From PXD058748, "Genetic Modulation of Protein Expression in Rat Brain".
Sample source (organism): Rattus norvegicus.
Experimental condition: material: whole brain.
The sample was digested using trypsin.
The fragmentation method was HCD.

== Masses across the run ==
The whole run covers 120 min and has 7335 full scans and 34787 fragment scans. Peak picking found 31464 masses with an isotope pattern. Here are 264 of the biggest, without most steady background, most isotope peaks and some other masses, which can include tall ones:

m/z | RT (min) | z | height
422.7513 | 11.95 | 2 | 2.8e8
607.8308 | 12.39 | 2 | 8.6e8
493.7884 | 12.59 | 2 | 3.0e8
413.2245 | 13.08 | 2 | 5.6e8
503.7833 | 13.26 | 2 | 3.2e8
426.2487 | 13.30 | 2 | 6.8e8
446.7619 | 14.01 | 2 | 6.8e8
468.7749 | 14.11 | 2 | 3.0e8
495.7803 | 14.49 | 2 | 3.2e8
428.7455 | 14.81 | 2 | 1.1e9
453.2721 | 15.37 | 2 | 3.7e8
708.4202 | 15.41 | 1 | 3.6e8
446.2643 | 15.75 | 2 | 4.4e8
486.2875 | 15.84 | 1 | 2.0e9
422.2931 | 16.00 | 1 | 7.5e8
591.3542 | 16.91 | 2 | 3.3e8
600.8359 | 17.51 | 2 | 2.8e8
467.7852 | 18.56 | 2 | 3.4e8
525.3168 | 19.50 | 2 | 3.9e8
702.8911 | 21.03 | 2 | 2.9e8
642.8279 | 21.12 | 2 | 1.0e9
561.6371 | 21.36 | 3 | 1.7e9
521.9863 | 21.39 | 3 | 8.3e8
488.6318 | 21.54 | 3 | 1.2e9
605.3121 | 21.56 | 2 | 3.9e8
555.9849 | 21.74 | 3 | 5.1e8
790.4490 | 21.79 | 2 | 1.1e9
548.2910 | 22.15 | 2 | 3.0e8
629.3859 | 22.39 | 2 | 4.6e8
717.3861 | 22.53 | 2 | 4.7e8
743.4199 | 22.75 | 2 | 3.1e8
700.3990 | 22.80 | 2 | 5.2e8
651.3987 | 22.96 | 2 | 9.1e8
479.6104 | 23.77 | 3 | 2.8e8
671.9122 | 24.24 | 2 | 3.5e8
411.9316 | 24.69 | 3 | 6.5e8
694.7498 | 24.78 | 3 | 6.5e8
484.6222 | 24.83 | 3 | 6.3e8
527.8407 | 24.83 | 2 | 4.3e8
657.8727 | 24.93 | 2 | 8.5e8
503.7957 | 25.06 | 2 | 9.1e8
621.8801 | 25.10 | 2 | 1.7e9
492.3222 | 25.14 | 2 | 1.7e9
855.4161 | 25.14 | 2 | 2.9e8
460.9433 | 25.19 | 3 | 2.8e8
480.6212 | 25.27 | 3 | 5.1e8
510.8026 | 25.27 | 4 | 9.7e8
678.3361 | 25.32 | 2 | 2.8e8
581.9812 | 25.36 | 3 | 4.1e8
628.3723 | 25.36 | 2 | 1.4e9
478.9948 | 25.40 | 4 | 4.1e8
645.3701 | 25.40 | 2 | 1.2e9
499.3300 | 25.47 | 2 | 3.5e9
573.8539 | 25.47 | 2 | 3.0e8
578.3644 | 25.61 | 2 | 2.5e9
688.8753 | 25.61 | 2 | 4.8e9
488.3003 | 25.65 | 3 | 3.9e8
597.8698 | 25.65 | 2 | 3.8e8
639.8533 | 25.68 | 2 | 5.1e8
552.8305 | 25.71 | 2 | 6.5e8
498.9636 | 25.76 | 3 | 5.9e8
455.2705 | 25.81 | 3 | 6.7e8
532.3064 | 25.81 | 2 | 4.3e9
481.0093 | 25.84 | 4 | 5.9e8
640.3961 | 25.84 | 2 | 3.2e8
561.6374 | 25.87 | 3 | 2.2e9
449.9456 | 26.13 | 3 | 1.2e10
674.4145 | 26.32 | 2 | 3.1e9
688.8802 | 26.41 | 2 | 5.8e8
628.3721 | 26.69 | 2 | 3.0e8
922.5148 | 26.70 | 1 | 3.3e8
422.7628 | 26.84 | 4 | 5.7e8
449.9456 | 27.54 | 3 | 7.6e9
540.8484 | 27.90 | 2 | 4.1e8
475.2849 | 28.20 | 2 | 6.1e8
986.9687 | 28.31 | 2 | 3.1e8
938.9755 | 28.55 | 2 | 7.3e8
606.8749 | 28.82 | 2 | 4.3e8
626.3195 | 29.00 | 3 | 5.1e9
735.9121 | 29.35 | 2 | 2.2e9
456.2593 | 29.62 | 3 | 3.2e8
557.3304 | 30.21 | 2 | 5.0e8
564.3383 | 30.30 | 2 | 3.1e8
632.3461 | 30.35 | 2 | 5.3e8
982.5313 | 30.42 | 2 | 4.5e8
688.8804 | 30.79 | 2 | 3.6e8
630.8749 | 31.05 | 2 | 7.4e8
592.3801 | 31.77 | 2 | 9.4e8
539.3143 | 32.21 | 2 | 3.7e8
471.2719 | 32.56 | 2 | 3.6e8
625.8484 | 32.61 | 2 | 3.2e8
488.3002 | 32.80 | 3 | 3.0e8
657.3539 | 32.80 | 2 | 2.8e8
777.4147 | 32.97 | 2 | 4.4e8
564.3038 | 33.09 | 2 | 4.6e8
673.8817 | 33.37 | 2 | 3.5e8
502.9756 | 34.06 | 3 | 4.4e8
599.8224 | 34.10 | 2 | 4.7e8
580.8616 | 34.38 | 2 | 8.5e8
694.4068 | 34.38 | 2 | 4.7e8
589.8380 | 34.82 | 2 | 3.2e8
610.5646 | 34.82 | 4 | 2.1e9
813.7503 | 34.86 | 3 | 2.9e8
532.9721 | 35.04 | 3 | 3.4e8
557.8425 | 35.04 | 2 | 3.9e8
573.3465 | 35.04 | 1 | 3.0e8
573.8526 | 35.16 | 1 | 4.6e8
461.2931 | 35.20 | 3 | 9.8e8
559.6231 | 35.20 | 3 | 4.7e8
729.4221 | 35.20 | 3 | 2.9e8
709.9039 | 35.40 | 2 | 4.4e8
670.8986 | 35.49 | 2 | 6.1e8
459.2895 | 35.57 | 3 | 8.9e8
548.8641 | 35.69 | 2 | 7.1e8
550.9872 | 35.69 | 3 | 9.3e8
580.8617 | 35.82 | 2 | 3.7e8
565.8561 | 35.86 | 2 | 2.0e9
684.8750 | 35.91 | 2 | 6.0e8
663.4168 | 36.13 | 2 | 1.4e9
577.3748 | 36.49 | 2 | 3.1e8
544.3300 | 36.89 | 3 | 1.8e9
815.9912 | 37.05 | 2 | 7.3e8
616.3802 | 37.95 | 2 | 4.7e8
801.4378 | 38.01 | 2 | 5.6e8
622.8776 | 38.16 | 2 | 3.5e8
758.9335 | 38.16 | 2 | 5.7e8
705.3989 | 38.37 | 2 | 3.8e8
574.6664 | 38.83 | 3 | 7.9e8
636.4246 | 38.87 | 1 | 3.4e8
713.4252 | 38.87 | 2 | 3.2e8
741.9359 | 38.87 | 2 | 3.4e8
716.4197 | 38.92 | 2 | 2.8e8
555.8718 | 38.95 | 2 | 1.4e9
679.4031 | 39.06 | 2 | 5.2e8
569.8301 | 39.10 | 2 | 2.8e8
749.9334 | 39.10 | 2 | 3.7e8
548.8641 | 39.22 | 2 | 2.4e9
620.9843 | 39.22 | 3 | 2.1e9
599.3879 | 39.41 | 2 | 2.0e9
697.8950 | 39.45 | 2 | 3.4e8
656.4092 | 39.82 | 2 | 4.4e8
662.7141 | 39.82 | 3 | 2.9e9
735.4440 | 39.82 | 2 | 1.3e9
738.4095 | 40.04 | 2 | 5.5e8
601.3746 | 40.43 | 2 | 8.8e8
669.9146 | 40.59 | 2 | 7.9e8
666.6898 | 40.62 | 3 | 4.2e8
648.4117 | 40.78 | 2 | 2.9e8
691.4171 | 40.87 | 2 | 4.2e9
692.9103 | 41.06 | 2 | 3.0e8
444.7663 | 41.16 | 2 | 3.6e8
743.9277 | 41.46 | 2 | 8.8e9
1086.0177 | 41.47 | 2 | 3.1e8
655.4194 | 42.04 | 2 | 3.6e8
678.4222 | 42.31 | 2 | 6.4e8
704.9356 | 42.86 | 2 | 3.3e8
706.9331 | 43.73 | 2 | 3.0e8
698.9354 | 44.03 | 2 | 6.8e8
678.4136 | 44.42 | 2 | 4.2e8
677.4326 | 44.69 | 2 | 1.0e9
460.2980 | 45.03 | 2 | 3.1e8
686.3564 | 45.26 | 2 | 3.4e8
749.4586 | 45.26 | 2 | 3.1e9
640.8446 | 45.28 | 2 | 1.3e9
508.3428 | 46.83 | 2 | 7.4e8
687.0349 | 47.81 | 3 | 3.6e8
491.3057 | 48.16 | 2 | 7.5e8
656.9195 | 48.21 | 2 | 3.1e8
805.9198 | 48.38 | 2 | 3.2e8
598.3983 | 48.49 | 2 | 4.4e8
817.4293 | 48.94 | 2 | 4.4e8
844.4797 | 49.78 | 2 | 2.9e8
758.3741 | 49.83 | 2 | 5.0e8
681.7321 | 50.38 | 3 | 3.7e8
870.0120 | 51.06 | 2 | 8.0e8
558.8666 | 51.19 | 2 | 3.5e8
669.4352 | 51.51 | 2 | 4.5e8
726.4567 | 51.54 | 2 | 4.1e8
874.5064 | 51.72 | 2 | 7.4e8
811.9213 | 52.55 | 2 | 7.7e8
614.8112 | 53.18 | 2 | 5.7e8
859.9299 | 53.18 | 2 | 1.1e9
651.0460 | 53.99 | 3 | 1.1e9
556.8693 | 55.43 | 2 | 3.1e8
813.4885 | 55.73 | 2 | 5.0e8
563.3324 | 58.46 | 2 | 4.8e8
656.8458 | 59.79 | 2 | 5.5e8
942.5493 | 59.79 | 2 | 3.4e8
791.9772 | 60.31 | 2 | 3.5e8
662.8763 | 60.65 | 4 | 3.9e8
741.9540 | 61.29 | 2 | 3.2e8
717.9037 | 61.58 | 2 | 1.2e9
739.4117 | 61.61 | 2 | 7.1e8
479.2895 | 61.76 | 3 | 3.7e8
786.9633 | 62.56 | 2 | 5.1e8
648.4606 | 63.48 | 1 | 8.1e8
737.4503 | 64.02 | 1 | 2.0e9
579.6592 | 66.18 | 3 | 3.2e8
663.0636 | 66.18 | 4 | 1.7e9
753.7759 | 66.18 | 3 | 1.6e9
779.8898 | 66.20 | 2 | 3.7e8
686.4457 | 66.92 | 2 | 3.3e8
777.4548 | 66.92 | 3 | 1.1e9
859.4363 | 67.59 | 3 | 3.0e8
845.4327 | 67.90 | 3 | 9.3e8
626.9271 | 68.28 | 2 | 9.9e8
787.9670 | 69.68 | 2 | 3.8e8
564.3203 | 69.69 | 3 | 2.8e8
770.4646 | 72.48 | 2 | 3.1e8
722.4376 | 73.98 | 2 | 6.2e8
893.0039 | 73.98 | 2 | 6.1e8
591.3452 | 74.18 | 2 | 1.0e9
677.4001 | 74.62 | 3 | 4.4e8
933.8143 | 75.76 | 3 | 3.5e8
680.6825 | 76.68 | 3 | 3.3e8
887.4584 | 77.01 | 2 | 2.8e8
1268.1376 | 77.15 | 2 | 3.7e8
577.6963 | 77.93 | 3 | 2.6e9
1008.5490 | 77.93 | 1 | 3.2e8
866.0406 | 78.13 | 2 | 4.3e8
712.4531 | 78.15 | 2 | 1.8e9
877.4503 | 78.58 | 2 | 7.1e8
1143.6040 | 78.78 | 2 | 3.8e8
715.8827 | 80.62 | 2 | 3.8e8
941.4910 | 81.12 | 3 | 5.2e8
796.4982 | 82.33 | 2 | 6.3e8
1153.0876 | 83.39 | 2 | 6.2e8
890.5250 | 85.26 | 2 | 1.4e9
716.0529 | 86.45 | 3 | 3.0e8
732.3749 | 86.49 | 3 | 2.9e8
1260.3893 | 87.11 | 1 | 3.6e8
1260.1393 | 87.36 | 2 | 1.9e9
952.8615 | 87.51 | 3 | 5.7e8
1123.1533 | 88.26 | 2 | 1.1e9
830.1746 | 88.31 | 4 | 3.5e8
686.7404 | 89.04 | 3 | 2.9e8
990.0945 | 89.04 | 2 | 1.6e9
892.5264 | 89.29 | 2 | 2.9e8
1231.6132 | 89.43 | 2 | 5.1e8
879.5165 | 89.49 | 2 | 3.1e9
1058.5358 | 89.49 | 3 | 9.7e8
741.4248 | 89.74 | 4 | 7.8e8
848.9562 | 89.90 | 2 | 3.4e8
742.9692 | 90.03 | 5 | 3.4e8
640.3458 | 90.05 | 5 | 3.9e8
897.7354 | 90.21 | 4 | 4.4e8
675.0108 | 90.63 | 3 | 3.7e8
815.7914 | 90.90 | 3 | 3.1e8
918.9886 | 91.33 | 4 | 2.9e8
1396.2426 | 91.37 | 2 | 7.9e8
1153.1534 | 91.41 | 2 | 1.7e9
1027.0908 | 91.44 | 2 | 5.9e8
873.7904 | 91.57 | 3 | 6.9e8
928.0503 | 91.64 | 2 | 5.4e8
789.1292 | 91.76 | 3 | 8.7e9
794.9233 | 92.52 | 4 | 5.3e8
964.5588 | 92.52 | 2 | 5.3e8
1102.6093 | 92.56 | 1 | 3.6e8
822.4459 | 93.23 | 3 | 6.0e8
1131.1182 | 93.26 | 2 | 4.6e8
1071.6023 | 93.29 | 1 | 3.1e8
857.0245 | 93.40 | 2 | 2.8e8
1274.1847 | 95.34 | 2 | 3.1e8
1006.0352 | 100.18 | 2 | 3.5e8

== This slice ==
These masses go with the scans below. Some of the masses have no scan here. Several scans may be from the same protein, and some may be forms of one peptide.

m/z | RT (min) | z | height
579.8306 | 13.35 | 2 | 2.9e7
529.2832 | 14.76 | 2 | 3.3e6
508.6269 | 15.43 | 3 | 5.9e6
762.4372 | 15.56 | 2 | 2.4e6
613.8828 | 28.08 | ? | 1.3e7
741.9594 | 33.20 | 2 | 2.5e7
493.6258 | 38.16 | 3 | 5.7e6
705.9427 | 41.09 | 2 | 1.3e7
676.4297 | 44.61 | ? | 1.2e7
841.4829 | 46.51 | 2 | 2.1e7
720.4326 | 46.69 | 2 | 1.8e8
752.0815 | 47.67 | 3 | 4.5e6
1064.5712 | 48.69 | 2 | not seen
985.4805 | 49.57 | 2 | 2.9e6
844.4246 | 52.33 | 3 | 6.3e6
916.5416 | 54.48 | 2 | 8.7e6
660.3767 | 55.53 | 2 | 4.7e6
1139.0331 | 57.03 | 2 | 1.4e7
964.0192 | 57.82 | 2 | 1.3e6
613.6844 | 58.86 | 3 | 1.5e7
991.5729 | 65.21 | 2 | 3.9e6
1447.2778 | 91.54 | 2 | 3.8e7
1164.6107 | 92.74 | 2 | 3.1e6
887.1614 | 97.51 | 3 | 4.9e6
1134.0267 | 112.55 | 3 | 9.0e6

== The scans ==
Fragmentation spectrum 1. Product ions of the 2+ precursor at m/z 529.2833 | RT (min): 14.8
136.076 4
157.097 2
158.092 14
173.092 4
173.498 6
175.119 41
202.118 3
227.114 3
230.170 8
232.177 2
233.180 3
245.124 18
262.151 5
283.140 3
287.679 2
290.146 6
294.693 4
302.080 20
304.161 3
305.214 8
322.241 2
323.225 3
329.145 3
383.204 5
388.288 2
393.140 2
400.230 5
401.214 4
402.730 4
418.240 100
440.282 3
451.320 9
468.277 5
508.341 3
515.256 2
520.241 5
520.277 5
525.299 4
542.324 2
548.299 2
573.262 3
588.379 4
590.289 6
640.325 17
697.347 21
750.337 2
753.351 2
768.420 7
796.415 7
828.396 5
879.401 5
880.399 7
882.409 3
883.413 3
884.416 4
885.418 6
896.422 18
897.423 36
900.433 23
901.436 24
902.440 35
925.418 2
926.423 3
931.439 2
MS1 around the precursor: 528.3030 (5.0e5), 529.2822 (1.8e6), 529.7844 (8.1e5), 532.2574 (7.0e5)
Putative peptide: [TMTpro]-YGDGVSR, probability 99%
From: Solute carrier family 12 member 4 (Slc12a4, Q63632)
Assigned peaks: Imm-Y (136.076); int. GV (157.097); y1-NH3 (158.092); y1 (175.119); y2-NH3 (245.124); y2 (262.151); cleaved tag (305.214); int. GDGV (329.145); y4-H2O (400.230); y4-NH3 (401.214); y4 (418.240); a1 (440.282); b1 (468.277); y5-H2O (515.256); precursor-H2O^2+ (520.277); b2 (525.299); y6-NH3 (573.262); y6 (590.289); b3 (640.325); b4 (697.347); a5 (768.420); b5 (796.415)

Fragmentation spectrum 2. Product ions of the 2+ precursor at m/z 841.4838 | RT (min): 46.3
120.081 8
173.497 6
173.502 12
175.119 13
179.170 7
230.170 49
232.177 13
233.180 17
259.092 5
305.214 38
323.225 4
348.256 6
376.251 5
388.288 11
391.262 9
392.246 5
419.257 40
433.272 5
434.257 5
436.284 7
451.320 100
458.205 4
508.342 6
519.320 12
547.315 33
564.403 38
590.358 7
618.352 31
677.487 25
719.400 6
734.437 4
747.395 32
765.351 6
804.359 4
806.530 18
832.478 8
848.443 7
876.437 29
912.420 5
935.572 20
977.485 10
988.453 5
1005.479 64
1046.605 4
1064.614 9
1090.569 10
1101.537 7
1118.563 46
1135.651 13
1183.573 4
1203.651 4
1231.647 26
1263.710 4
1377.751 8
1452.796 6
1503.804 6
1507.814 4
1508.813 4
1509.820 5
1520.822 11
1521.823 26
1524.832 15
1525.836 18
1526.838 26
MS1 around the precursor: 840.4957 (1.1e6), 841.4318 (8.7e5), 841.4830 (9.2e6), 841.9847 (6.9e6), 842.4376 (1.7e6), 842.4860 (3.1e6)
Putative peptide: [TMTpro]-NQAEEELIK[TMTpro], probability 99%
From: Myc box-dependent-interacting protein 1 (Bin1, O08839)
Assigned peaks: int. EE (259.092); cleaved tag (305.214); a1 (391.262); b1 (419.257); y1 (451.320); a2 (519.320); b2 (547.315); y2 (564.403); a3 (590.358); b3 (618.352); y3 (677.487); a4 (719.400); b4 (747.395); y4 (806.530); precursor-H2O^2+ (832.478); a5 (848.443); b5 (876.437); y5 (935.572); a6 (977.485); b6-NH3 (988.453); b6 (1005.479); y6-H2O (1046.605); y6 (1064.614); a7 (1090.569); b7-NH3 (1101.537); b7 (1118.563); y7 (1135.651); a8 (1203.651); b8 (1231.647); y8 (1263.710)

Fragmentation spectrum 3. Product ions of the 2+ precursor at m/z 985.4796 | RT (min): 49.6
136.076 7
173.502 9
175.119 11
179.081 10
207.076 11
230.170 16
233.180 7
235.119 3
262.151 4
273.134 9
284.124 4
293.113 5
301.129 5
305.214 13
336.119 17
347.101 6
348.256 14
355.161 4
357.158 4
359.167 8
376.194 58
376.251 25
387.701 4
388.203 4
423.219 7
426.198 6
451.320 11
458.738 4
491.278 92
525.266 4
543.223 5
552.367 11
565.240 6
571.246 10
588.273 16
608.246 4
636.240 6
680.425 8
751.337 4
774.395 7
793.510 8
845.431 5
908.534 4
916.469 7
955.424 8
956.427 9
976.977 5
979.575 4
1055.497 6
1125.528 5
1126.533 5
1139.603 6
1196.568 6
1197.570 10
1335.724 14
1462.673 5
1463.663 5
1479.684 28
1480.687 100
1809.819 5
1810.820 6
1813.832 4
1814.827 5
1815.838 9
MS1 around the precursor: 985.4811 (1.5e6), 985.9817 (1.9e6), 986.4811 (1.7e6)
Putative peptide: [TMTpro]-ADPGEAAVGFYPDNSR, probability 99%
From: Ankyrin repeat and LEM domain-containing protein 2 (Ankle2, Q7TP65)
Assigned peaks: Imm-Y (136.076); y1 (175.119); y2 (262.151); int. PGE (284.124); cleaved tag (305.214); a1 (348.256); int. PGEA (355.161); y3-NH3 (359.167); y3 (376.194); b1 (376.251); int. PGEAA (426.198); b2 (491.278); int. PGEAAV (525.266); y5-NH3 (571.246); y5 (588.273); y6 (751.337); b5 (774.395); b6 (845.431); b7 (916.469); y8 (955.424); y8 M+1 (956.427); precursor-NH3^2+ (976.977); y10 (1125.528); y10 M+1 (1126.533); y11 (1196.568); y14 (1479.684)

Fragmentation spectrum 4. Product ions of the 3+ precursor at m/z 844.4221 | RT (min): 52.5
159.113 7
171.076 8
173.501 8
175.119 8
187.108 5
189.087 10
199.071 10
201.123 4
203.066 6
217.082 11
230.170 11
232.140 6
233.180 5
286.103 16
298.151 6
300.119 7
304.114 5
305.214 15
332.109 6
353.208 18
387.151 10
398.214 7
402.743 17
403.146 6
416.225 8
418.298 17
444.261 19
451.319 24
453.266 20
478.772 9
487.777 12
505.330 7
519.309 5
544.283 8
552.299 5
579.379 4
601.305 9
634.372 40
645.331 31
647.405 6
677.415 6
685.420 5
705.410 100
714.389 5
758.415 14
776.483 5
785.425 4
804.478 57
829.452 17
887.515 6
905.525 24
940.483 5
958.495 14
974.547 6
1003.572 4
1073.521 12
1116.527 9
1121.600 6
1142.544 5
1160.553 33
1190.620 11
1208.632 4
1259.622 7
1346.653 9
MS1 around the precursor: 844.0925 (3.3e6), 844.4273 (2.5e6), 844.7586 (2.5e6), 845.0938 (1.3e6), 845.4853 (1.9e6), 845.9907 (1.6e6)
Putative peptide: [TMTpro]-LSEAVTSESVSDEAITQTM[Oxidation]GR, probability 99%
From: Threonine synthase-like 2 (Thnsl2, Q5M7T9)
Assigned peaks: y1 (175.119); y2 (232.140); int. SES-H2O (286.103); int. SES (304.114); cleaved tag (305.214); int. SDE (332.109); int. SDEA (403.146); y4-CH4SO (416.225); b1 (418.298); b2 (505.330); y5-CH4SO (544.283); b3 (634.372); y6-CH4SO (645.331); a4 (677.415); b4 (705.410); y7-CH4SO (758.415); a5 (776.483); b5 (804.478); y8-CH4SO (829.452); b6-H2O (887.515); b6 (905.525); y9-CH4SO (958.495); b7-H2O (974.547); y10-CH4SO (1073.521); b8 (1121.600); y11-CH4SO (1160.553); b9-H2O (1190.620); b9 (1208.632); y12-CH4SO (1259.622); y13-CH4SO (1346.653)

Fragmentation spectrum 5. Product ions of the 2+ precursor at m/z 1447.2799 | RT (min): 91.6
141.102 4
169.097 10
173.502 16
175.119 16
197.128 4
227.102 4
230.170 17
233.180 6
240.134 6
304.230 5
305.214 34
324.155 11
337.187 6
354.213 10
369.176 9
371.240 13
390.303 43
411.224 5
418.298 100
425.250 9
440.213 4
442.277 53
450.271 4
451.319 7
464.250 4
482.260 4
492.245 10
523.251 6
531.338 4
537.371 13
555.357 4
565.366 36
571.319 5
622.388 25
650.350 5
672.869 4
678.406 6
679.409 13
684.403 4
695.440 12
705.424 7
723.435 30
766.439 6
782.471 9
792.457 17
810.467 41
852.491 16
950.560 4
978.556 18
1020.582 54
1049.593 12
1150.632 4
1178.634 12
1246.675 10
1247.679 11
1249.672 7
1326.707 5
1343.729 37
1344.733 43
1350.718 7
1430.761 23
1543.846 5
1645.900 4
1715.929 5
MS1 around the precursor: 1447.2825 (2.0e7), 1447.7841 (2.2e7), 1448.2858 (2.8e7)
Putative peptide: [TMTpro]-LFGTSPAAEATISPPEPAPALEAPVR, probability 99%
From: Rab-like protein 6 (Rabl6, A6JT87)
Assigned peaks: int. PA-CO (141.102); int. PA (169.097); y1 (175.119); int. PV (197.128); int. PE (227.102); int. PAA (240.134); cleaved tag (305.214); int. PPE (324.155); int. PAPA (337.187); y3-NH3 (354.213); int. PAAE (369.176); y3 (371.240); a1 (390.303); int. PALE (411.224); b1 (418.298); y4-NH3 (425.250); int. PAAEA (440.213); y4 (442.277); int. PAPAL (450.271); int. PALEA (482.260); int. PPEPA (492.245); a2 (537.371); b2 (565.366); y5 (571.319); b3 (622.388); y6 (684.403); a4 (695.440); b4-H2O (705.424); b4 (723.435); a5 (782.471); b5-H2O (792.457); b5 (810.467); y8 (852.491); a7 (950.560); b7 (978.556); y10 (1020.582); b8 (1049.593); b9 (1178.634); y12 (1246.675); y12 M+1 (1247.679); b10 (1249.672); y13-NH3 (1326.707); y13 (1343.729); y13 M+1 (1344.733); b11 (1350.718); y14 (1430.761); y15 (1543.846); y17 (1715.929)

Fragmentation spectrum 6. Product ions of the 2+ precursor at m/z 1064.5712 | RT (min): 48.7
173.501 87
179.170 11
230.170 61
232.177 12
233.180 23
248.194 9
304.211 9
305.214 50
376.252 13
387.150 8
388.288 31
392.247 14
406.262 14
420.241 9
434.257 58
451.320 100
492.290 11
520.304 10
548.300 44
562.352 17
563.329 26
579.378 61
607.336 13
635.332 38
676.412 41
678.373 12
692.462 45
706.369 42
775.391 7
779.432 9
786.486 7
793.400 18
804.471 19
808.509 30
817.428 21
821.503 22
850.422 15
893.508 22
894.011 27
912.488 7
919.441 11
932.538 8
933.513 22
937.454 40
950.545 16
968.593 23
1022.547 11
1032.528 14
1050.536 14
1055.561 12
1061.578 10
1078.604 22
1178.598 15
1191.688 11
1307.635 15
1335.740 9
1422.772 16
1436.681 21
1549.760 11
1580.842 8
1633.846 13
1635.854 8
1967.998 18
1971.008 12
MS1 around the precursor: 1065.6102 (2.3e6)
Putative peptide: [TMTpro]-ENSASGSIQEELQK[TMTpro], probability 99%
From: Inactive ADP-ribosyltransferase ARH2 (Adprhl1, Q5XIB3)
Assigned peaks: cleaved tag (305.214); int. QEE (387.150); a1 (406.262); b1 (434.257); y1 (451.320); a2 (520.304); b2 (548.300); y2-NH3 (562.352); y2 (579.378); a3 (607.336); b3 (635.332); a4 (678.373); y3 (692.462); b4 (706.369); b5-H2O (775.391); b5 (793.400); y4-NH3 (804.471); y4 (821.503); b6 (850.422); b7-H2O (919.441); y5-H2O (932.538); y5-NH3 (933.513); b7 (937.454); y5 (950.545); a8 (1022.547); b8-H2O (1032.528); b8 (1050.536); precursor-H2O^2+ (1055.561); y6-NH3 (1061.578); y6 (1078.604); b9 (1178.598); y7 (1191.688); b10 (1307.635); y9 (1335.740); y10 (1422.772); b11 (1436.681); b12 (1549.760); y12 (1580.842)

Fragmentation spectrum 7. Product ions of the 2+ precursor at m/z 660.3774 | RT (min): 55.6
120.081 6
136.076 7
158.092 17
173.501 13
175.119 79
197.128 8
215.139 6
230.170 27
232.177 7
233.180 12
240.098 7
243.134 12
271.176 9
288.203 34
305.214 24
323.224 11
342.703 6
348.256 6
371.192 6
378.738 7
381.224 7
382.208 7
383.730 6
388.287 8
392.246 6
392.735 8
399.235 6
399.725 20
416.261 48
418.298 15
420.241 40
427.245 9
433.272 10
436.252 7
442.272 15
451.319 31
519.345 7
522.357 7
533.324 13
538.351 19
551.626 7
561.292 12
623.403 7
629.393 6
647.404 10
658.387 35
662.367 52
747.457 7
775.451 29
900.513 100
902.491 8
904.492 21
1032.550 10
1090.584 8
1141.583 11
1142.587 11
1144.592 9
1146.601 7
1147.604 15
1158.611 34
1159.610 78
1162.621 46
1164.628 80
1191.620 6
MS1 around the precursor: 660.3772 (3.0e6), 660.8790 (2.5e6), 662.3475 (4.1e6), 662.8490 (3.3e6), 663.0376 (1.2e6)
Putative peptide: [TMTpro]-DLELEQLR, probability 90%
From: GRIP and coiled-coil domain-containing protein 1 (Gcc1, A6IEA5)
Assigned peaks: y1-NH3 (158.092); y1 (175.119); int. LE-CO (215.139); int. LE (243.134); y2-NH3 (271.176); y2 (288.203); cleaved tag (305.214); int. LEQ (371.192); a1 (392.246); y3-NH3 (399.235); y3 (416.261); b1 (420.241); b2 (533.324); y5 (658.387); b3 (662.367); a4 (747.457); b4 (775.451); y7 (900.513); b5 (904.492); b6 (1032.550)

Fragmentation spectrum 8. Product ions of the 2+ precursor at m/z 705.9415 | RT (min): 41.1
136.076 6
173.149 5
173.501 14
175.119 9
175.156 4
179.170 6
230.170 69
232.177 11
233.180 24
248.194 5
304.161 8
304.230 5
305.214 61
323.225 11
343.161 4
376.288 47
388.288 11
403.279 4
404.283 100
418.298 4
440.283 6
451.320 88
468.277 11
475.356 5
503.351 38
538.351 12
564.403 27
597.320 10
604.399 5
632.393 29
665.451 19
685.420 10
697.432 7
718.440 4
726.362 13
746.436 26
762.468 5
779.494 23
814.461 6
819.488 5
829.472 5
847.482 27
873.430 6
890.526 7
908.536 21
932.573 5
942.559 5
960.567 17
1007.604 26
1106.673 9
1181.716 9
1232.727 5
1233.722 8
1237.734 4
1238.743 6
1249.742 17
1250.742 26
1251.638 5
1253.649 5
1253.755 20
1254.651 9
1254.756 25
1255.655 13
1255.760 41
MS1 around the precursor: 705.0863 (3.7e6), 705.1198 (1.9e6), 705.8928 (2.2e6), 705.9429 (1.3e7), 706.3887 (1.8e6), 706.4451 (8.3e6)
Putative peptide: [TMTpro]-VVENTLK[TMTpro], probability 99%
From: Importin N-terminal domain-containing protein (Ipo11, A0ABK0LEZ4)
Assigned peaks: cleaved tag (305.214); int. VEN (343.161); a1 (376.288); b1 (404.283); y1 (451.320); a2 (475.356); b2 (503.351); y2 (564.403); a3 (604.399); b3 (632.393); y3 (665.451); precursor-NH3^2+ (697.432); a4 (718.440); b4 (746.436); y4-NH3 (762.468); y4 (779.494); a5 (819.488); b5-H2O (829.472); b5 (847.482); y5-H2O (890.526); y5 (908.536); a6 (932.573); b6-H2O (942.559); b6 (960.567); y6 (1007.604)

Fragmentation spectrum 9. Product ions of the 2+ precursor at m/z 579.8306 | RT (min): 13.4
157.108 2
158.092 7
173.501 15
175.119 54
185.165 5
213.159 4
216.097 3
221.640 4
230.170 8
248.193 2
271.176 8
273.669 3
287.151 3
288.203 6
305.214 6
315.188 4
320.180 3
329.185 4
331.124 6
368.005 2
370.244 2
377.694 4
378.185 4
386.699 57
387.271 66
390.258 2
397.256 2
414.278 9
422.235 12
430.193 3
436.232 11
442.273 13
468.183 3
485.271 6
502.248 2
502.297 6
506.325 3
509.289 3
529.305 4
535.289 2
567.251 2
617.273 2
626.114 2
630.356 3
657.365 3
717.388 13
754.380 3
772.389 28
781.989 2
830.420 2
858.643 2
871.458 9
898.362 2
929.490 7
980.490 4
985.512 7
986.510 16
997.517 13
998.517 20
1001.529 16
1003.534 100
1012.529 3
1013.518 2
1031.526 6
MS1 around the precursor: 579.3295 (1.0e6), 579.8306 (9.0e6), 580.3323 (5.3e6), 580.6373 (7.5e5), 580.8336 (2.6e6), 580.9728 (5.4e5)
Putative peptide: [TMTpro]-HSQDVLR, probability 99%
From: Calcium-dependent secretion activator 1 (Cadps, Q62717)
Assigned peaks: y1-H2O (157.108); y1-NH3 (158.092); y1 (175.119); int. VL-CO (185.165); int. VL (213.159); int. SQ (216.097); y2-NH3 (271.176); y2 (288.203); cleaved tag (305.214); int. SQD (331.124); y3-NH3 (370.244); b4-H2O^2+ (377.694); b4-NH3^2+ (378.185); b4^2+ (386.699); y3 (387.271); a1 (414.278); int. SQDV (430.193); b5^2+ (436.232); b1 (442.273); y4-NH3 (485.271); y4 (502.297); b2 (529.305); y5 (630.356); b3 (657.365); y6 (717.388); b4-H2O (754.380); b4 (772.389); b5 (871.458)

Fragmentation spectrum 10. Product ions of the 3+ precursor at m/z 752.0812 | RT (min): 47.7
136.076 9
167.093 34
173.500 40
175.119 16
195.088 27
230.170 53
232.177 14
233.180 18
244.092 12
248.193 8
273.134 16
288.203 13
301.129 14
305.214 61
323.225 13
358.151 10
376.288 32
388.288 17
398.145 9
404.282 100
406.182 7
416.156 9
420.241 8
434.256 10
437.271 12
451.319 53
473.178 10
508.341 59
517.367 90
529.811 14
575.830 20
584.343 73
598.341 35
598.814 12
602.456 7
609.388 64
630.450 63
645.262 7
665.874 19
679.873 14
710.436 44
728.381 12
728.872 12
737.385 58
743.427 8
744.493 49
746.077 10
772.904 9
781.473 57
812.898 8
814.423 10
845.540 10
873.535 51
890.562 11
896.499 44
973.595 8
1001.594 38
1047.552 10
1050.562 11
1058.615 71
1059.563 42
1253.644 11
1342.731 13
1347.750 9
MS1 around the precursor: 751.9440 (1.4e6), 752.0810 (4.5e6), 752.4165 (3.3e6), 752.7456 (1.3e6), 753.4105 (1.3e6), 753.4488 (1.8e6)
Putative peptide: [TMTpro]-VLLNEQGHYDATTGK[TMTpro], probability 99%
From: Complement C1q tumor necrosis factor-related protein 5 (C1qtnf5, Q5FVH0)
Assigned peaks: Imm-Y (136.076); int. GH-CO (167.093); int. GH (195.088); int. NE (244.092); int. HY-CO (273.134); int. HY (301.129); cleaved tag (305.214); int. GHY (358.151); a1 (376.288); b1 (404.282); int. HYD (416.156); y1 (451.319); int. GHYD (473.178); y2 (508.341); b2 (517.367); b8^2+ (598.341); y8^2+ (598.814); a3 (602.456); y3 (609.388); b3 (630.450); b9^2+ (679.873); y4 (710.436); b10-H2O^2+ (728.381); b10-NH3^2+ (728.872); b10^2+ (737.385); b4 (744.493); precursor-H2O^3+ (746.077); b11^2+ (772.904); y5 (781.473); y12^2+ (812.898); b12-H2O^2+ (814.423); a5 (845.540); b5 (873.535); y6 (896.499); a6 (973.595); b6 (1001.594); b7 (1058.615); y7 (1059.563); y9 (1253.644)

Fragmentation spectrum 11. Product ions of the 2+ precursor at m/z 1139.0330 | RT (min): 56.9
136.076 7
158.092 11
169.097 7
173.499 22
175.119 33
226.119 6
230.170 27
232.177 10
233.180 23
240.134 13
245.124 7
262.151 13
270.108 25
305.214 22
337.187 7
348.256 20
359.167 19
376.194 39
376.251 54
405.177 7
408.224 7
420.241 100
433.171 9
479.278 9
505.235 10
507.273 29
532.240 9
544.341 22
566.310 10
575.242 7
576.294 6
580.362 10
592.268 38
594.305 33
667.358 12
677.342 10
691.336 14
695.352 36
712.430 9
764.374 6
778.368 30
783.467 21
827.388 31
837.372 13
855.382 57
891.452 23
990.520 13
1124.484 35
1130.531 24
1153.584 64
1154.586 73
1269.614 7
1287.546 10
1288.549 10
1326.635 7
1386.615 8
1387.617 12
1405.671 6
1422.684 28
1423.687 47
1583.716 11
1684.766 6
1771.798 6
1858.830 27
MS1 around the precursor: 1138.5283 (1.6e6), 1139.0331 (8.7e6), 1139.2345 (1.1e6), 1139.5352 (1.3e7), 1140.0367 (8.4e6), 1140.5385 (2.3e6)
Putative peptide: [TMTpro]-DSSTC[Carbamidomethyl]PGDYVLSVSENSR, probability 99%
From: Crk-like protein (Crkl, Q5U2U2)
Assigned peaks: Imm-Y (136.076); y1-NH3 (158.092); y1 (175.119); y2-NH3 (245.124); y2 (262.151); int. PGD (270.108); cleaved tag (305.214); y3-NH3 (359.167); y3 (376.194); b1 (420.241); int. PGDY (433.171); a2 (479.278); y4 (505.235); b2 (507.273); int. PGDYV (532.240); a3 (566.310); y5-NH3 (575.242); b3-H2O (576.294); y5 (592.268); b3 (594.305); a4 (667.358); b4-H2O (677.342); y6 (691.336); b4 (695.352); y7 (778.368); a5 (827.388); b5-H2O (837.372); b5 (855.382); y8 (891.452); y9 (990.520); b8 (1124.484); precursor-NH3^2+ (1130.531); y10 (1153.584); y10 M+1 (1154.586); b9 (1287.546); b9 M+1 (1288.549); b10 (1386.615); b10 M+1 (1387.617); y13 (1422.684); y13 M+1 (1423.687)

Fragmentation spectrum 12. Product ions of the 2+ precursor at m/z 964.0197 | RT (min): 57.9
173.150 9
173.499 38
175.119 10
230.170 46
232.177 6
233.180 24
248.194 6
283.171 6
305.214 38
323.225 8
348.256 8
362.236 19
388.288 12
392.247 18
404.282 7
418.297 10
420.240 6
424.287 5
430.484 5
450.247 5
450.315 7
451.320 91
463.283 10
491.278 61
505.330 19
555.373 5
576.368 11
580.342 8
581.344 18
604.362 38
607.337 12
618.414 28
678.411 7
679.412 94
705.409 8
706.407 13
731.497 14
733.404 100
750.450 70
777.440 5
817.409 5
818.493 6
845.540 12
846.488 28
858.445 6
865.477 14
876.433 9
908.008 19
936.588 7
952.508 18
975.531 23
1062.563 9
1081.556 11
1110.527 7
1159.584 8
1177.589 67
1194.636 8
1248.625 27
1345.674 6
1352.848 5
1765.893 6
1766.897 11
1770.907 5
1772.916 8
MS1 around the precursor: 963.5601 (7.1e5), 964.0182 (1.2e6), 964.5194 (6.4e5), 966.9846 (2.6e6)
Putative peptide: [TMTpro]-GEIEIESDAPMK[TMTpro], probability 99%
From: PHD finger protein 3 (Phf3, D3ZKI5)
Assigned peaks: cleaved tag (305.214); b1 (362.236); y1 (451.320); a2 (463.283); b2 (491.278); a3 (576.368); b3 (604.362); y3 (679.412); a4 (705.409); b4 (733.404); y4 (750.450); a5 (818.493); b5 (846.488); y5 (865.477); y6 (952.508); b6 (975.531); b7 (1062.563); y7 (1081.556); b8-H2O (1159.584); b8 (1177.589); y8 (1194.636); b9 (1248.625); b10 (1345.674)

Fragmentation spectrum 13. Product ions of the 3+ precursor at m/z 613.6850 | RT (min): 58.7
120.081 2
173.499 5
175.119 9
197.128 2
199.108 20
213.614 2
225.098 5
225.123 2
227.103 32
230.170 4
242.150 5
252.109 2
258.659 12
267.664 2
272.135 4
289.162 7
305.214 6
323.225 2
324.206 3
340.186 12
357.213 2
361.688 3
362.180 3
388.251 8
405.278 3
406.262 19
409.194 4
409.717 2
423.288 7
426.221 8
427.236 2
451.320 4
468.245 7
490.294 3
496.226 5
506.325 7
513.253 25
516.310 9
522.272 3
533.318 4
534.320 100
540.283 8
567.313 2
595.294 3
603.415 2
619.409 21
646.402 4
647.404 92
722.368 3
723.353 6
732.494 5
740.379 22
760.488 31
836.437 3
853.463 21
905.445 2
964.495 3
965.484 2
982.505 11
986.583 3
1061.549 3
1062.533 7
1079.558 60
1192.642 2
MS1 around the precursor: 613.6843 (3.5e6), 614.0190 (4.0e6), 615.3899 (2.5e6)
Putative peptide: [TMTpro]-TQLLPELQVSHNR, probability 99%
From: Importin N-terminal domain-containing protein (Ipo11, A0ABK0LEZ4)
Assigned peaks: y1 (175.119); int. PE-CO (199.108); y3^2+ (213.614); int. SH (225.098); int. PE (227.103); int. QL (242.150); int. HN (252.109); y2-NH3 (272.135); y2 (289.162); cleaved tag (305.214); int. LPE (340.186); y6-H2O^2+ (361.688); y6-NH3^2+ (362.180); b1 (406.262); y3-NH3 (409.194); y3 (426.221); y7^2+ (427.236); int. PELQ (468.245); y4-NH3 (496.226); a2 (506.325); y4 (513.253); b2-H2O (516.310); b2 (534.320); y9^2+ (540.283); int. PELQV (567.313); y5-NH3 (595.294); a3 (619.409); b3 (647.404); y6-H2O (722.368); y6-NH3 (723.353); a4 (732.494); y6 (740.379); b4 (760.488); y7-NH3 (836.437); y7 (853.463); y8-H2O (964.495); y8-NH3 (965.484); y8 (982.505); b6 (986.583); y9-H2O (1061.549); y9-NH3 (1062.533); y9 (1079.558); y10 (1192.642)

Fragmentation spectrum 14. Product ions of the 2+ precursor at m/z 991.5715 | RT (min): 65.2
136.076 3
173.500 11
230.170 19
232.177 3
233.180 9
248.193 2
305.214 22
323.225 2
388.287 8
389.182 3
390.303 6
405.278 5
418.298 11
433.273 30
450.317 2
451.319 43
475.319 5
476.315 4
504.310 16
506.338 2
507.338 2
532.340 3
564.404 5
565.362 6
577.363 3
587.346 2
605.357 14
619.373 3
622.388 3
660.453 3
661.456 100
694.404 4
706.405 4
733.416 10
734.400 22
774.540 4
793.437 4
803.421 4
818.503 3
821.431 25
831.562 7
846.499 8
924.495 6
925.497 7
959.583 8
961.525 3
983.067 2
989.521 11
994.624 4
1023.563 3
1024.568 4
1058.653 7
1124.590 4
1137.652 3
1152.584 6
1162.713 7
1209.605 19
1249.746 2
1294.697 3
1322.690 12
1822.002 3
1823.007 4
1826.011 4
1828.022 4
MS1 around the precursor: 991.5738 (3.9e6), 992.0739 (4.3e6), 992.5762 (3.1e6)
Putative peptide: [TMTpro]-LGGSNILVTEENK[TMTpro], probability 99%
From: a variant or close relative of HECT-type E3 ubiquitin transferase (Nedd4l, A0A0G2JUY1)
Assigned peaks: cleaved tag (305.214); a1 (390.303); b1 (418.298); y1 (451.319); b2 (475.319); b3 (532.340); y2 (565.362); b4 (619.373); y3 (694.404); b5 (733.416); a6 (818.503); b6 (846.499); y5 (924.495); y5 M+1 (925.497); b7 (959.583); precursor-NH3^2+ (983.067); y6 (1023.563); b8 (1058.653)
Probably mixed in: [TMTpro]-QATESPAYGIPLK[TMTpro] [z=2] - b2 (504.310); y2 (564.404); b3 (605.357); y3 (661.456); b4 (734.400); y4 (774.540); b5 (821.431); y5 (831.562); b7 (989.521); y6 (994.624); b8 (1152.584); y8 (1162.713); b9 (1209.605); y9 (1249.746); b10 (1322.690)

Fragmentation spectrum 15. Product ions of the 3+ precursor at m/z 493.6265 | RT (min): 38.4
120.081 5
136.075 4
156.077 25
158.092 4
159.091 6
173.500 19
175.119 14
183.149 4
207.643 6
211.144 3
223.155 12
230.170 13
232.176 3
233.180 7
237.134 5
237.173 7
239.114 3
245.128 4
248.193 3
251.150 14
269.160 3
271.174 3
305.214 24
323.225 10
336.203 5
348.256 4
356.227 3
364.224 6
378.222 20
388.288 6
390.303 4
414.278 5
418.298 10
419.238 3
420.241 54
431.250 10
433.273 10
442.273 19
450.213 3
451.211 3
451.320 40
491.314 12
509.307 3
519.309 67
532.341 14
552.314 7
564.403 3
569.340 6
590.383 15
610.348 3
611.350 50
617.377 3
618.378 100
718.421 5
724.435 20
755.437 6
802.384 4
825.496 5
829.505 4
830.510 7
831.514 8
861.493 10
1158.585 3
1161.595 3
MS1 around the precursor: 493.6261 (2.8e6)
Putative peptide: [TMTpro]-DVVHLC[Carbamidomethyl]K[TMTpro], probability 99%
From: Threonine synthase-like 2 (Thnsl2, Q5M7T9)
Assigned peaks: int. HL-CO (223.155); int. VH (237.134); int. HL (251.150); cleaved tag (305.214); int. VVH (336.203); b4^2+ (378.222); b1 (420.241); y4^2+ (431.250); y1 (451.320); a2 (491.314); b2 (519.309); a3 (590.383); y2 (611.350); b3 (618.378); y3 (724.435); b4 (755.437); y4 (861.493)

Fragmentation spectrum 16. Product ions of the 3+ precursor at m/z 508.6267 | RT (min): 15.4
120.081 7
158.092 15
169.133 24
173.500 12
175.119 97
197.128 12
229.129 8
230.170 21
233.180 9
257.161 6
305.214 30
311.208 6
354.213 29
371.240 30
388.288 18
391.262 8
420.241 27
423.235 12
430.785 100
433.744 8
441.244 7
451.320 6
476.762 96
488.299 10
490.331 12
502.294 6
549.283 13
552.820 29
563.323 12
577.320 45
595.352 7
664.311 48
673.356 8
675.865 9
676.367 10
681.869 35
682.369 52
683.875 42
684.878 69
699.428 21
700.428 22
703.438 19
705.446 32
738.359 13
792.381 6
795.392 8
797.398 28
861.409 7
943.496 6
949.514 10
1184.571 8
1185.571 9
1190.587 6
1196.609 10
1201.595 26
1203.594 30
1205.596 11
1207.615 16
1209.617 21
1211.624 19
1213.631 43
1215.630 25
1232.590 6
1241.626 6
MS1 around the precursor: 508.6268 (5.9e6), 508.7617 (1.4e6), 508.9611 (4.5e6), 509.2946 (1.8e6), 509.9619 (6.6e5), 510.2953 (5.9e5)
Putative peptide: [TMTpro]-DEDGK[TMTpro]PVR, probability 99%
From: Inverted formin 2 (Inf2, A0ABK0LVR6)
Assigned peaks: y1-NH3 (158.092); y1 (175.119); y2-NH3 (257.161); cleaved tag (305.214); y3-NH3 (354.213); y3 (371.240); b1 (420.241); y5^2+ (430.785); y6^2+ (488.299); b2 (549.283); y7^2+ (552.820); b5^2+ (577.320); b3 (664.311)

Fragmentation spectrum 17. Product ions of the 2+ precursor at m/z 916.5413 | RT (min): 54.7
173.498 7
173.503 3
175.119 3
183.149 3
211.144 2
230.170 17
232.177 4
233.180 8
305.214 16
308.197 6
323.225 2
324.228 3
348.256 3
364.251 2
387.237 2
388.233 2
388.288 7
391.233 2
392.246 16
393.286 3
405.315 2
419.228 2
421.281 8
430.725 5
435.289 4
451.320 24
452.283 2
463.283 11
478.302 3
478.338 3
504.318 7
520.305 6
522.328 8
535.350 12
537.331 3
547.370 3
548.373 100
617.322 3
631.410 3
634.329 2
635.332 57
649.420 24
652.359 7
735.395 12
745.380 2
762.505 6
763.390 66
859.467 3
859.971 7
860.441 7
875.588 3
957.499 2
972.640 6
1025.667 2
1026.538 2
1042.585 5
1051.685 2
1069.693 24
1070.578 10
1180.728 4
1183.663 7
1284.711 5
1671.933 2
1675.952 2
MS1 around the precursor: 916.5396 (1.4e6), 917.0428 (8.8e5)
Putative peptide: [TMTpro]-SAGDQPPLLTPK[TMTpro], probability 99%
From: F-actin monooxygenase (Mical3, A0A8I6A4K7)
Assigned peaks: int. PL-CO (183.149); int. PL (211.144); cleaved tag (305.214); int. PPL (308.197); int. PLL (324.228); a1 (364.251); b1 (392.246); int. PPLL (421.281); a2 (435.289); y1 (451.320); b2 (463.283); b3 (520.305); int. PPLLT (522.328); y7^2+ (535.350); y2 (548.373); b4-H2O (617.322); y3-H2O (631.410); b4 (635.332); y3 (649.420); a5 (735.395); b5-H2O (745.380); y4 (762.505); b5 (763.390); b6 (860.441); y5 (875.588); b7 (957.499); y6 (972.640); a8 (1042.585); y7-H2O (1051.685); y7 (1069.693); b8 (1070.578); y8-NH3 (1180.728); b9 (1183.663); b10 (1284.711)

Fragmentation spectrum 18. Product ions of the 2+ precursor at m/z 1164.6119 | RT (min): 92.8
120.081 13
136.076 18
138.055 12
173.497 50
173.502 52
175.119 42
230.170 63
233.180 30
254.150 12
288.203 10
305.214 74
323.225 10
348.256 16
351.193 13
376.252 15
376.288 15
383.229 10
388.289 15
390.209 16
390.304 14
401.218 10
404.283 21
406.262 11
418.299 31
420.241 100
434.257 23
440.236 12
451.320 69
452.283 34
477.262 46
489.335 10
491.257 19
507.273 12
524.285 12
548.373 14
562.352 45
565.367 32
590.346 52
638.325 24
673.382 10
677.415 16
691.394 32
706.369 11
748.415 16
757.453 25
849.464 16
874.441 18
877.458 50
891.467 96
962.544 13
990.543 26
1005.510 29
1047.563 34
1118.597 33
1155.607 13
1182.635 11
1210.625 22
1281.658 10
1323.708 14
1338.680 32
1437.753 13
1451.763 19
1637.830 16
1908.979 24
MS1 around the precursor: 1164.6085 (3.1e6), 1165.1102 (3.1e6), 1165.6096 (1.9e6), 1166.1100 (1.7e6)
Putative peptide: [TMTpro]-DGLTGELGYLNPGVFTQSR, probability 99%
From: Vitamin K-dependent gamma-carboxylase (Ggcx, O88496)
Assigned peaks: Imm-F (120.081); Imm-Y (136.076); y1 (175.119); int. PGV (254.150); cleaved tag (305.214); y3 (390.209); int. PGVF (401.218); b1 (420.241); b2 (477.262); y4 (491.257); a3 (562.352); b3 (590.346); y5 (638.325); b4-H2O (673.382); b4 (691.394); b5 (748.415); a6 (849.464); y8-NH3 (874.441); b6 (877.458); y8 (891.467); a7 (962.544); b7 (990.543); y9 (1005.510); b8 (1047.563); y10 (1118.597); precursor-H2O^2+ (1155.607); a9 (1182.635); b9 (1210.625); y11 (1281.658); b10 (1323.708); y12 (1338.680); b11 (1437.753); y13 (1451.763); y15 (1637.830); y18 (1908.979)

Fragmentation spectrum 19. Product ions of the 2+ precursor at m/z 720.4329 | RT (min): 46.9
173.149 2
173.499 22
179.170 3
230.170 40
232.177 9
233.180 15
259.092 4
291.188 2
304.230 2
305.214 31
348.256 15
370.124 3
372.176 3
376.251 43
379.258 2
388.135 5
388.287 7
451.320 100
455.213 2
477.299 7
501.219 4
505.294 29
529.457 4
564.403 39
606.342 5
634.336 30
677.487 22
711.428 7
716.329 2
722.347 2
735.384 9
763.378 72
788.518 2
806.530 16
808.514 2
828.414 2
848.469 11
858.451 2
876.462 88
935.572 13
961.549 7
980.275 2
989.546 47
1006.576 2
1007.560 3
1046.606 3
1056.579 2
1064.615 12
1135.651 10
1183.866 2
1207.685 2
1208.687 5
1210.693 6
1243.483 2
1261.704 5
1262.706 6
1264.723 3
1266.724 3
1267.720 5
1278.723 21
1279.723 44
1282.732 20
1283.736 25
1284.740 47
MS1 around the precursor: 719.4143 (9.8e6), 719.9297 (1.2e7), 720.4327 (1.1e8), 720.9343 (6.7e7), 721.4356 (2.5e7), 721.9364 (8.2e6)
Compared with scan 2, this peptide measures about 242.10 Da lighter. Recurring here: that scan's y1, y2, y3, y4, y5 and y6. Moved by the same mass: that scan's b3 to 376.251 (b1 here), b4 to 505.294 (b2 here), b5 to 634.336 (b3 here), b6 to 763.378 (b4 here), b7 to 876.462 (b5 here).
Putative peptide: [TMTpro]-AEEELIK[TMTpro], probability 99%
From: Myc box-dependent-interacting protein 1 (Bin1, O08839)
Assigned peaks: int. EE (259.092); cleaved tag (305.214); a1 (348.256); int. EEE-H2O (370.124); int. EEL (372.176); b1 (376.251); int. EEE (388.135); y1 (451.320); a2 (477.299); int. EEEL (501.219); b2 (505.294); y2 (564.403); a3 (606.342); b3 (634.336); y3 (677.487); precursor-H2O^2+ (711.428); a4 (735.384); b4 (763.378); y4-H2O (788.518); y4 (806.530); a5 (848.469); b5-H2O (858.451); b5 (876.462); y5 (935.572); a6 (961.549); b6 (989.546); y6-H2O (1046.606); y6 (1064.615)

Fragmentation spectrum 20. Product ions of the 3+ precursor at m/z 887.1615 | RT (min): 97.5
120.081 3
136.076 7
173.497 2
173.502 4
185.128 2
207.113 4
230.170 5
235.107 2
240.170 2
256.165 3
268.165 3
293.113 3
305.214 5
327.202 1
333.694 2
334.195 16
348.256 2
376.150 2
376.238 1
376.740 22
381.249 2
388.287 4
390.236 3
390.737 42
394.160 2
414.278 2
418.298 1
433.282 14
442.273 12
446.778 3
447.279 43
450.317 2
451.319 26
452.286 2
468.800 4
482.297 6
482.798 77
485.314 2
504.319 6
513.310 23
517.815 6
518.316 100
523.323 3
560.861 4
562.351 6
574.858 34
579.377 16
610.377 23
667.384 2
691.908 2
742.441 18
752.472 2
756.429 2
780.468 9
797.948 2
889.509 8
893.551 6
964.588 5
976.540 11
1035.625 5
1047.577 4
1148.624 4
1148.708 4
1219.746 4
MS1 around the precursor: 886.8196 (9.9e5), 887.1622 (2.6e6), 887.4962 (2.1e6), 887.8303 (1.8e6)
Putative peptide: [TMTpro]-HAPGLIAALAYETASFYQK[TMTpro], probability 99%
From: BRO1 domain-containing protein BROX (Brox, Q4V8K5)
Assigned peaks: Imm-F (120.081); Imm-Y (136.076); int. IA (185.128); int. AY-CO (207.113); int. AY (235.107); int. IAA (256.165); int. PGL (268.165); int. YE (293.113); cleaved tag (305.214); int. AALA (327.202); b4^2+ (334.195); int. YET-H2O (376.150); int. PGLI (381.249); b5^2+ (390.737); int. YET (394.160); a1 (414.278); b1 (442.273); b6^2+ (447.279); y1 (451.319); int. PGLIA (452.286); b7^2+ (482.798); a2 (485.314); b2 (513.310); b8^2+ (518.316); int. PGLIAA (523.323); y2-NH3 (562.351); b9^2+ (574.858); y2 (579.377); b10^2+ (610.377); b4 (667.384); b11^2+ (691.908); y3 (742.441); a5 (752.472); b12^2+ (756.429); b5 (780.468); b13-H2O^2+ (797.948); y4 (889.509); b6 (893.551); b7 (964.588); y5 (976.540); b8 (1035.625); y6 (1047.577); y7 (1148.624); b9 (1148.708); b10 (1219.746)

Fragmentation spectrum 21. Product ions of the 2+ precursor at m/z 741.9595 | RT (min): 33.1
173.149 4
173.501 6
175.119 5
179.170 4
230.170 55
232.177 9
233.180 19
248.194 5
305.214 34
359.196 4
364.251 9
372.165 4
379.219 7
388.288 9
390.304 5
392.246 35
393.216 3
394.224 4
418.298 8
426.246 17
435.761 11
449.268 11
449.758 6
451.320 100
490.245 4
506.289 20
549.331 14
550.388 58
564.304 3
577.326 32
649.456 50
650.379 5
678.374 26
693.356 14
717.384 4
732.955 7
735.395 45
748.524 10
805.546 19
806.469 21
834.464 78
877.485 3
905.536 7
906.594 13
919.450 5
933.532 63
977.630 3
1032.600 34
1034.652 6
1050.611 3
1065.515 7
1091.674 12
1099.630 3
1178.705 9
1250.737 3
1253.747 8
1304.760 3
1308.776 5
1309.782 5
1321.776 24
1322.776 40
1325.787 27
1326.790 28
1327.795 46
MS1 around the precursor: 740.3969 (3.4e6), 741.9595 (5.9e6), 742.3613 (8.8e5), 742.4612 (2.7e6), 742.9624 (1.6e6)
Putative peptide: [TMTpro]-SGGATGVVVK[TMTpro], probability 99%
From: Regulator of MON1-CCZ1 complex (Rmc1, Q5PPI8)
Assigned peaks: cleaved tag (305.214); a1 (364.251); b1 (392.246); b2 (449.268); y1 (451.320); b3 (506.289); a4 (549.331); y2 (550.388); b4 (577.326); y3 (649.456); a5 (650.379); b5 (678.374); b6-H2O (717.384); precursor-H2O^2+ (732.955); b6 (735.395); y4 (748.524); y5 (805.546); a7 (806.469); b7 (834.464); a8 (905.536); y6 (906.594); b8 (933.532); y7 (977.630); b9 (1032.600); y8 (1034.652); y9 (1091.674)

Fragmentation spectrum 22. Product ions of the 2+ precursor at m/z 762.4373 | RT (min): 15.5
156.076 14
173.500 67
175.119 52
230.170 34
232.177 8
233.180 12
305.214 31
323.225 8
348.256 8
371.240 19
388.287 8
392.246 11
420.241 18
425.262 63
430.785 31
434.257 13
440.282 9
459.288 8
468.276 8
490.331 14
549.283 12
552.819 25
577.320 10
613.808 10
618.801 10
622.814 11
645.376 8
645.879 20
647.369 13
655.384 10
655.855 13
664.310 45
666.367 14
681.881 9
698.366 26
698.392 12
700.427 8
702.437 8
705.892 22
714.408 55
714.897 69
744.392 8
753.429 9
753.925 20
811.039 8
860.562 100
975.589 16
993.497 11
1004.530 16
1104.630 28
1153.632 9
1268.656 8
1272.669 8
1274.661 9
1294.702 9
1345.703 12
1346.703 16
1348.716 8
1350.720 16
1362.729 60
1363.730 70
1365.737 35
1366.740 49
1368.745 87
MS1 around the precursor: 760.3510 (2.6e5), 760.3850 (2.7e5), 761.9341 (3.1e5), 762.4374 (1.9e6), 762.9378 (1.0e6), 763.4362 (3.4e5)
The same neutral mass as scan 16, in a different charge state and at about the same time. The peaks in common include that scan's b1, b2, b3, b5^2+, y1, y3, y5^2+ and y7^2+.
Putative peptide: [TMTpro]-DEDGK[TMTpro]PVR, probability 90%
From: Inverted formin 2 (Inf2, A0ABK0LVR6)
Assigned peaks: y1 (175.119); cleaved tag (305.214); y3 (371.240); a1 (392.246); b1 (420.241); y5^2+ (430.785); b2 (549.283); y7^2+ (552.819); b5^2+ (577.320); b3 (664.310); precursor-H2O^2+ (753.429); precursor-NH3^2+ (753.925); y5 (860.562); y6 (975.589); y7 (1104.630); b5 (1153.632)

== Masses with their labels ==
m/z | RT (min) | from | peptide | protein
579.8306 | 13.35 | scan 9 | [TMTpro]-HSQDVLR | Cadps
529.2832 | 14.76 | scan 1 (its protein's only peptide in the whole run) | [TMTpro]-YGDGVSR | Slc12a4 (rests on one peptide)
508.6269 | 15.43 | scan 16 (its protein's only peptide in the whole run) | [TMTpro]-DEDGK[TMTpro]PVR | Inf2 (rests on one peptide)
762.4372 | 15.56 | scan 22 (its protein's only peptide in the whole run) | [TMTpro]-DEDGK[TMTpro]PVR | Inf2 (rests on one peptide)
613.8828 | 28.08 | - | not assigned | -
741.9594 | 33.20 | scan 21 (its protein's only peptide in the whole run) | [TMTpro]-SGGATGVVVK[TMTpro] | Rmc1 (rests on one peptide)
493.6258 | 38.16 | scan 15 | [TMTpro]-DVVHLC[Carbamidomethyl]K[TMTpro] | Thnsl2
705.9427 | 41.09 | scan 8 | [TMTpro]-VVENTLK[TMTpro] | Ipo11
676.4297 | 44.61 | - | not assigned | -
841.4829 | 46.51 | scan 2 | [TMTpro]-NQAEEELIK[TMTpro] | Bin1
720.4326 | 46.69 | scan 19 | [TMTpro]-AEEELIK[TMTpro] | Bin1
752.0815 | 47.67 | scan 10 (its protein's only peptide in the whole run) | [TMTpro]-VLLNEQGHYDATTGK[TMTpro] | C1qtnf5 (rests on one peptide)
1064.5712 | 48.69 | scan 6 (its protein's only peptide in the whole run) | [TMTpro]-ENSASGSIQEELQK[TMTpro] | Adprhl1 (rests on one peptide)
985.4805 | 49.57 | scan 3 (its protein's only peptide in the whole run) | [TMTpro]-ADPGEAAVGFYPDNSR | Ankle2 (rests on one peptide)
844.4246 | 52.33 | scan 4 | [TMTpro]-LSEAVTSESVSDEAITQTM[Oxidation]GR | Thnsl2
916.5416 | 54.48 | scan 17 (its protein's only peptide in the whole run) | [TMTpro]-SAGDQPPLLTPK[TMTpro] | Mical3 (rests on one peptide)
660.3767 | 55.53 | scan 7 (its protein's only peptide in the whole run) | [TMTpro]-DLELEQLR | Gcc1 (rests on one peptide)
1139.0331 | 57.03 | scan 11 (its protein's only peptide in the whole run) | [TMTpro]-DSSTC[Carbamidomethyl]PGDYVLSVSENSR | Crkl (rests on one peptide)
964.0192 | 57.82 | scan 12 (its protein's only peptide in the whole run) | [TMTpro]-GEIEIESDAPMK[TMTpro] | Phf3 (rests on one peptide)
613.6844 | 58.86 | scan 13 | [TMTpro]-TQLLPELQVSHNR | Ipo11
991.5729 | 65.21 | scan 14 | [TMTpro]-LGGSNILVTEENK[TMTpro] | a variant or close relative of Nedd4l
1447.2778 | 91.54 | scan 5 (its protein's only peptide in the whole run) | [TMTpro]-LFGTSPAAEATISPPEPAPALEAPVR | Rabl6 (rests on one peptide)
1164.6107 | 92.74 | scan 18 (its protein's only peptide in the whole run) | [TMTpro]-DGLTGELGYLNPGVFTQSR | Ggcx (rests on one peptide)
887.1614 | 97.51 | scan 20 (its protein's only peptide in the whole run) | [TMTpro]-HAPGLIAALAYETASFYQK[TMTpro] | Brox (rests on one peptide)
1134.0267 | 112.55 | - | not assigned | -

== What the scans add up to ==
- Scans 2 and 19: 2 peptides of Myc box-dependent-interacting protein 1 (Bin1, O08839). These scans cover residues 203-211 of its 588 residues.
- Scans 4 and 15: 2 peptides of Threonine synthase-like 2 (Thnsl2, Q5M7T9). These scans cover residues 88-94 and 360-380 of its 485 residues.
- Scans 8 and 13: 2 peptides of Importin N-terminal domain-containing protein (Ipo11, A0ABK0LEZ4). These scans cover residues 476-488 and 760-766 of its 984 residues.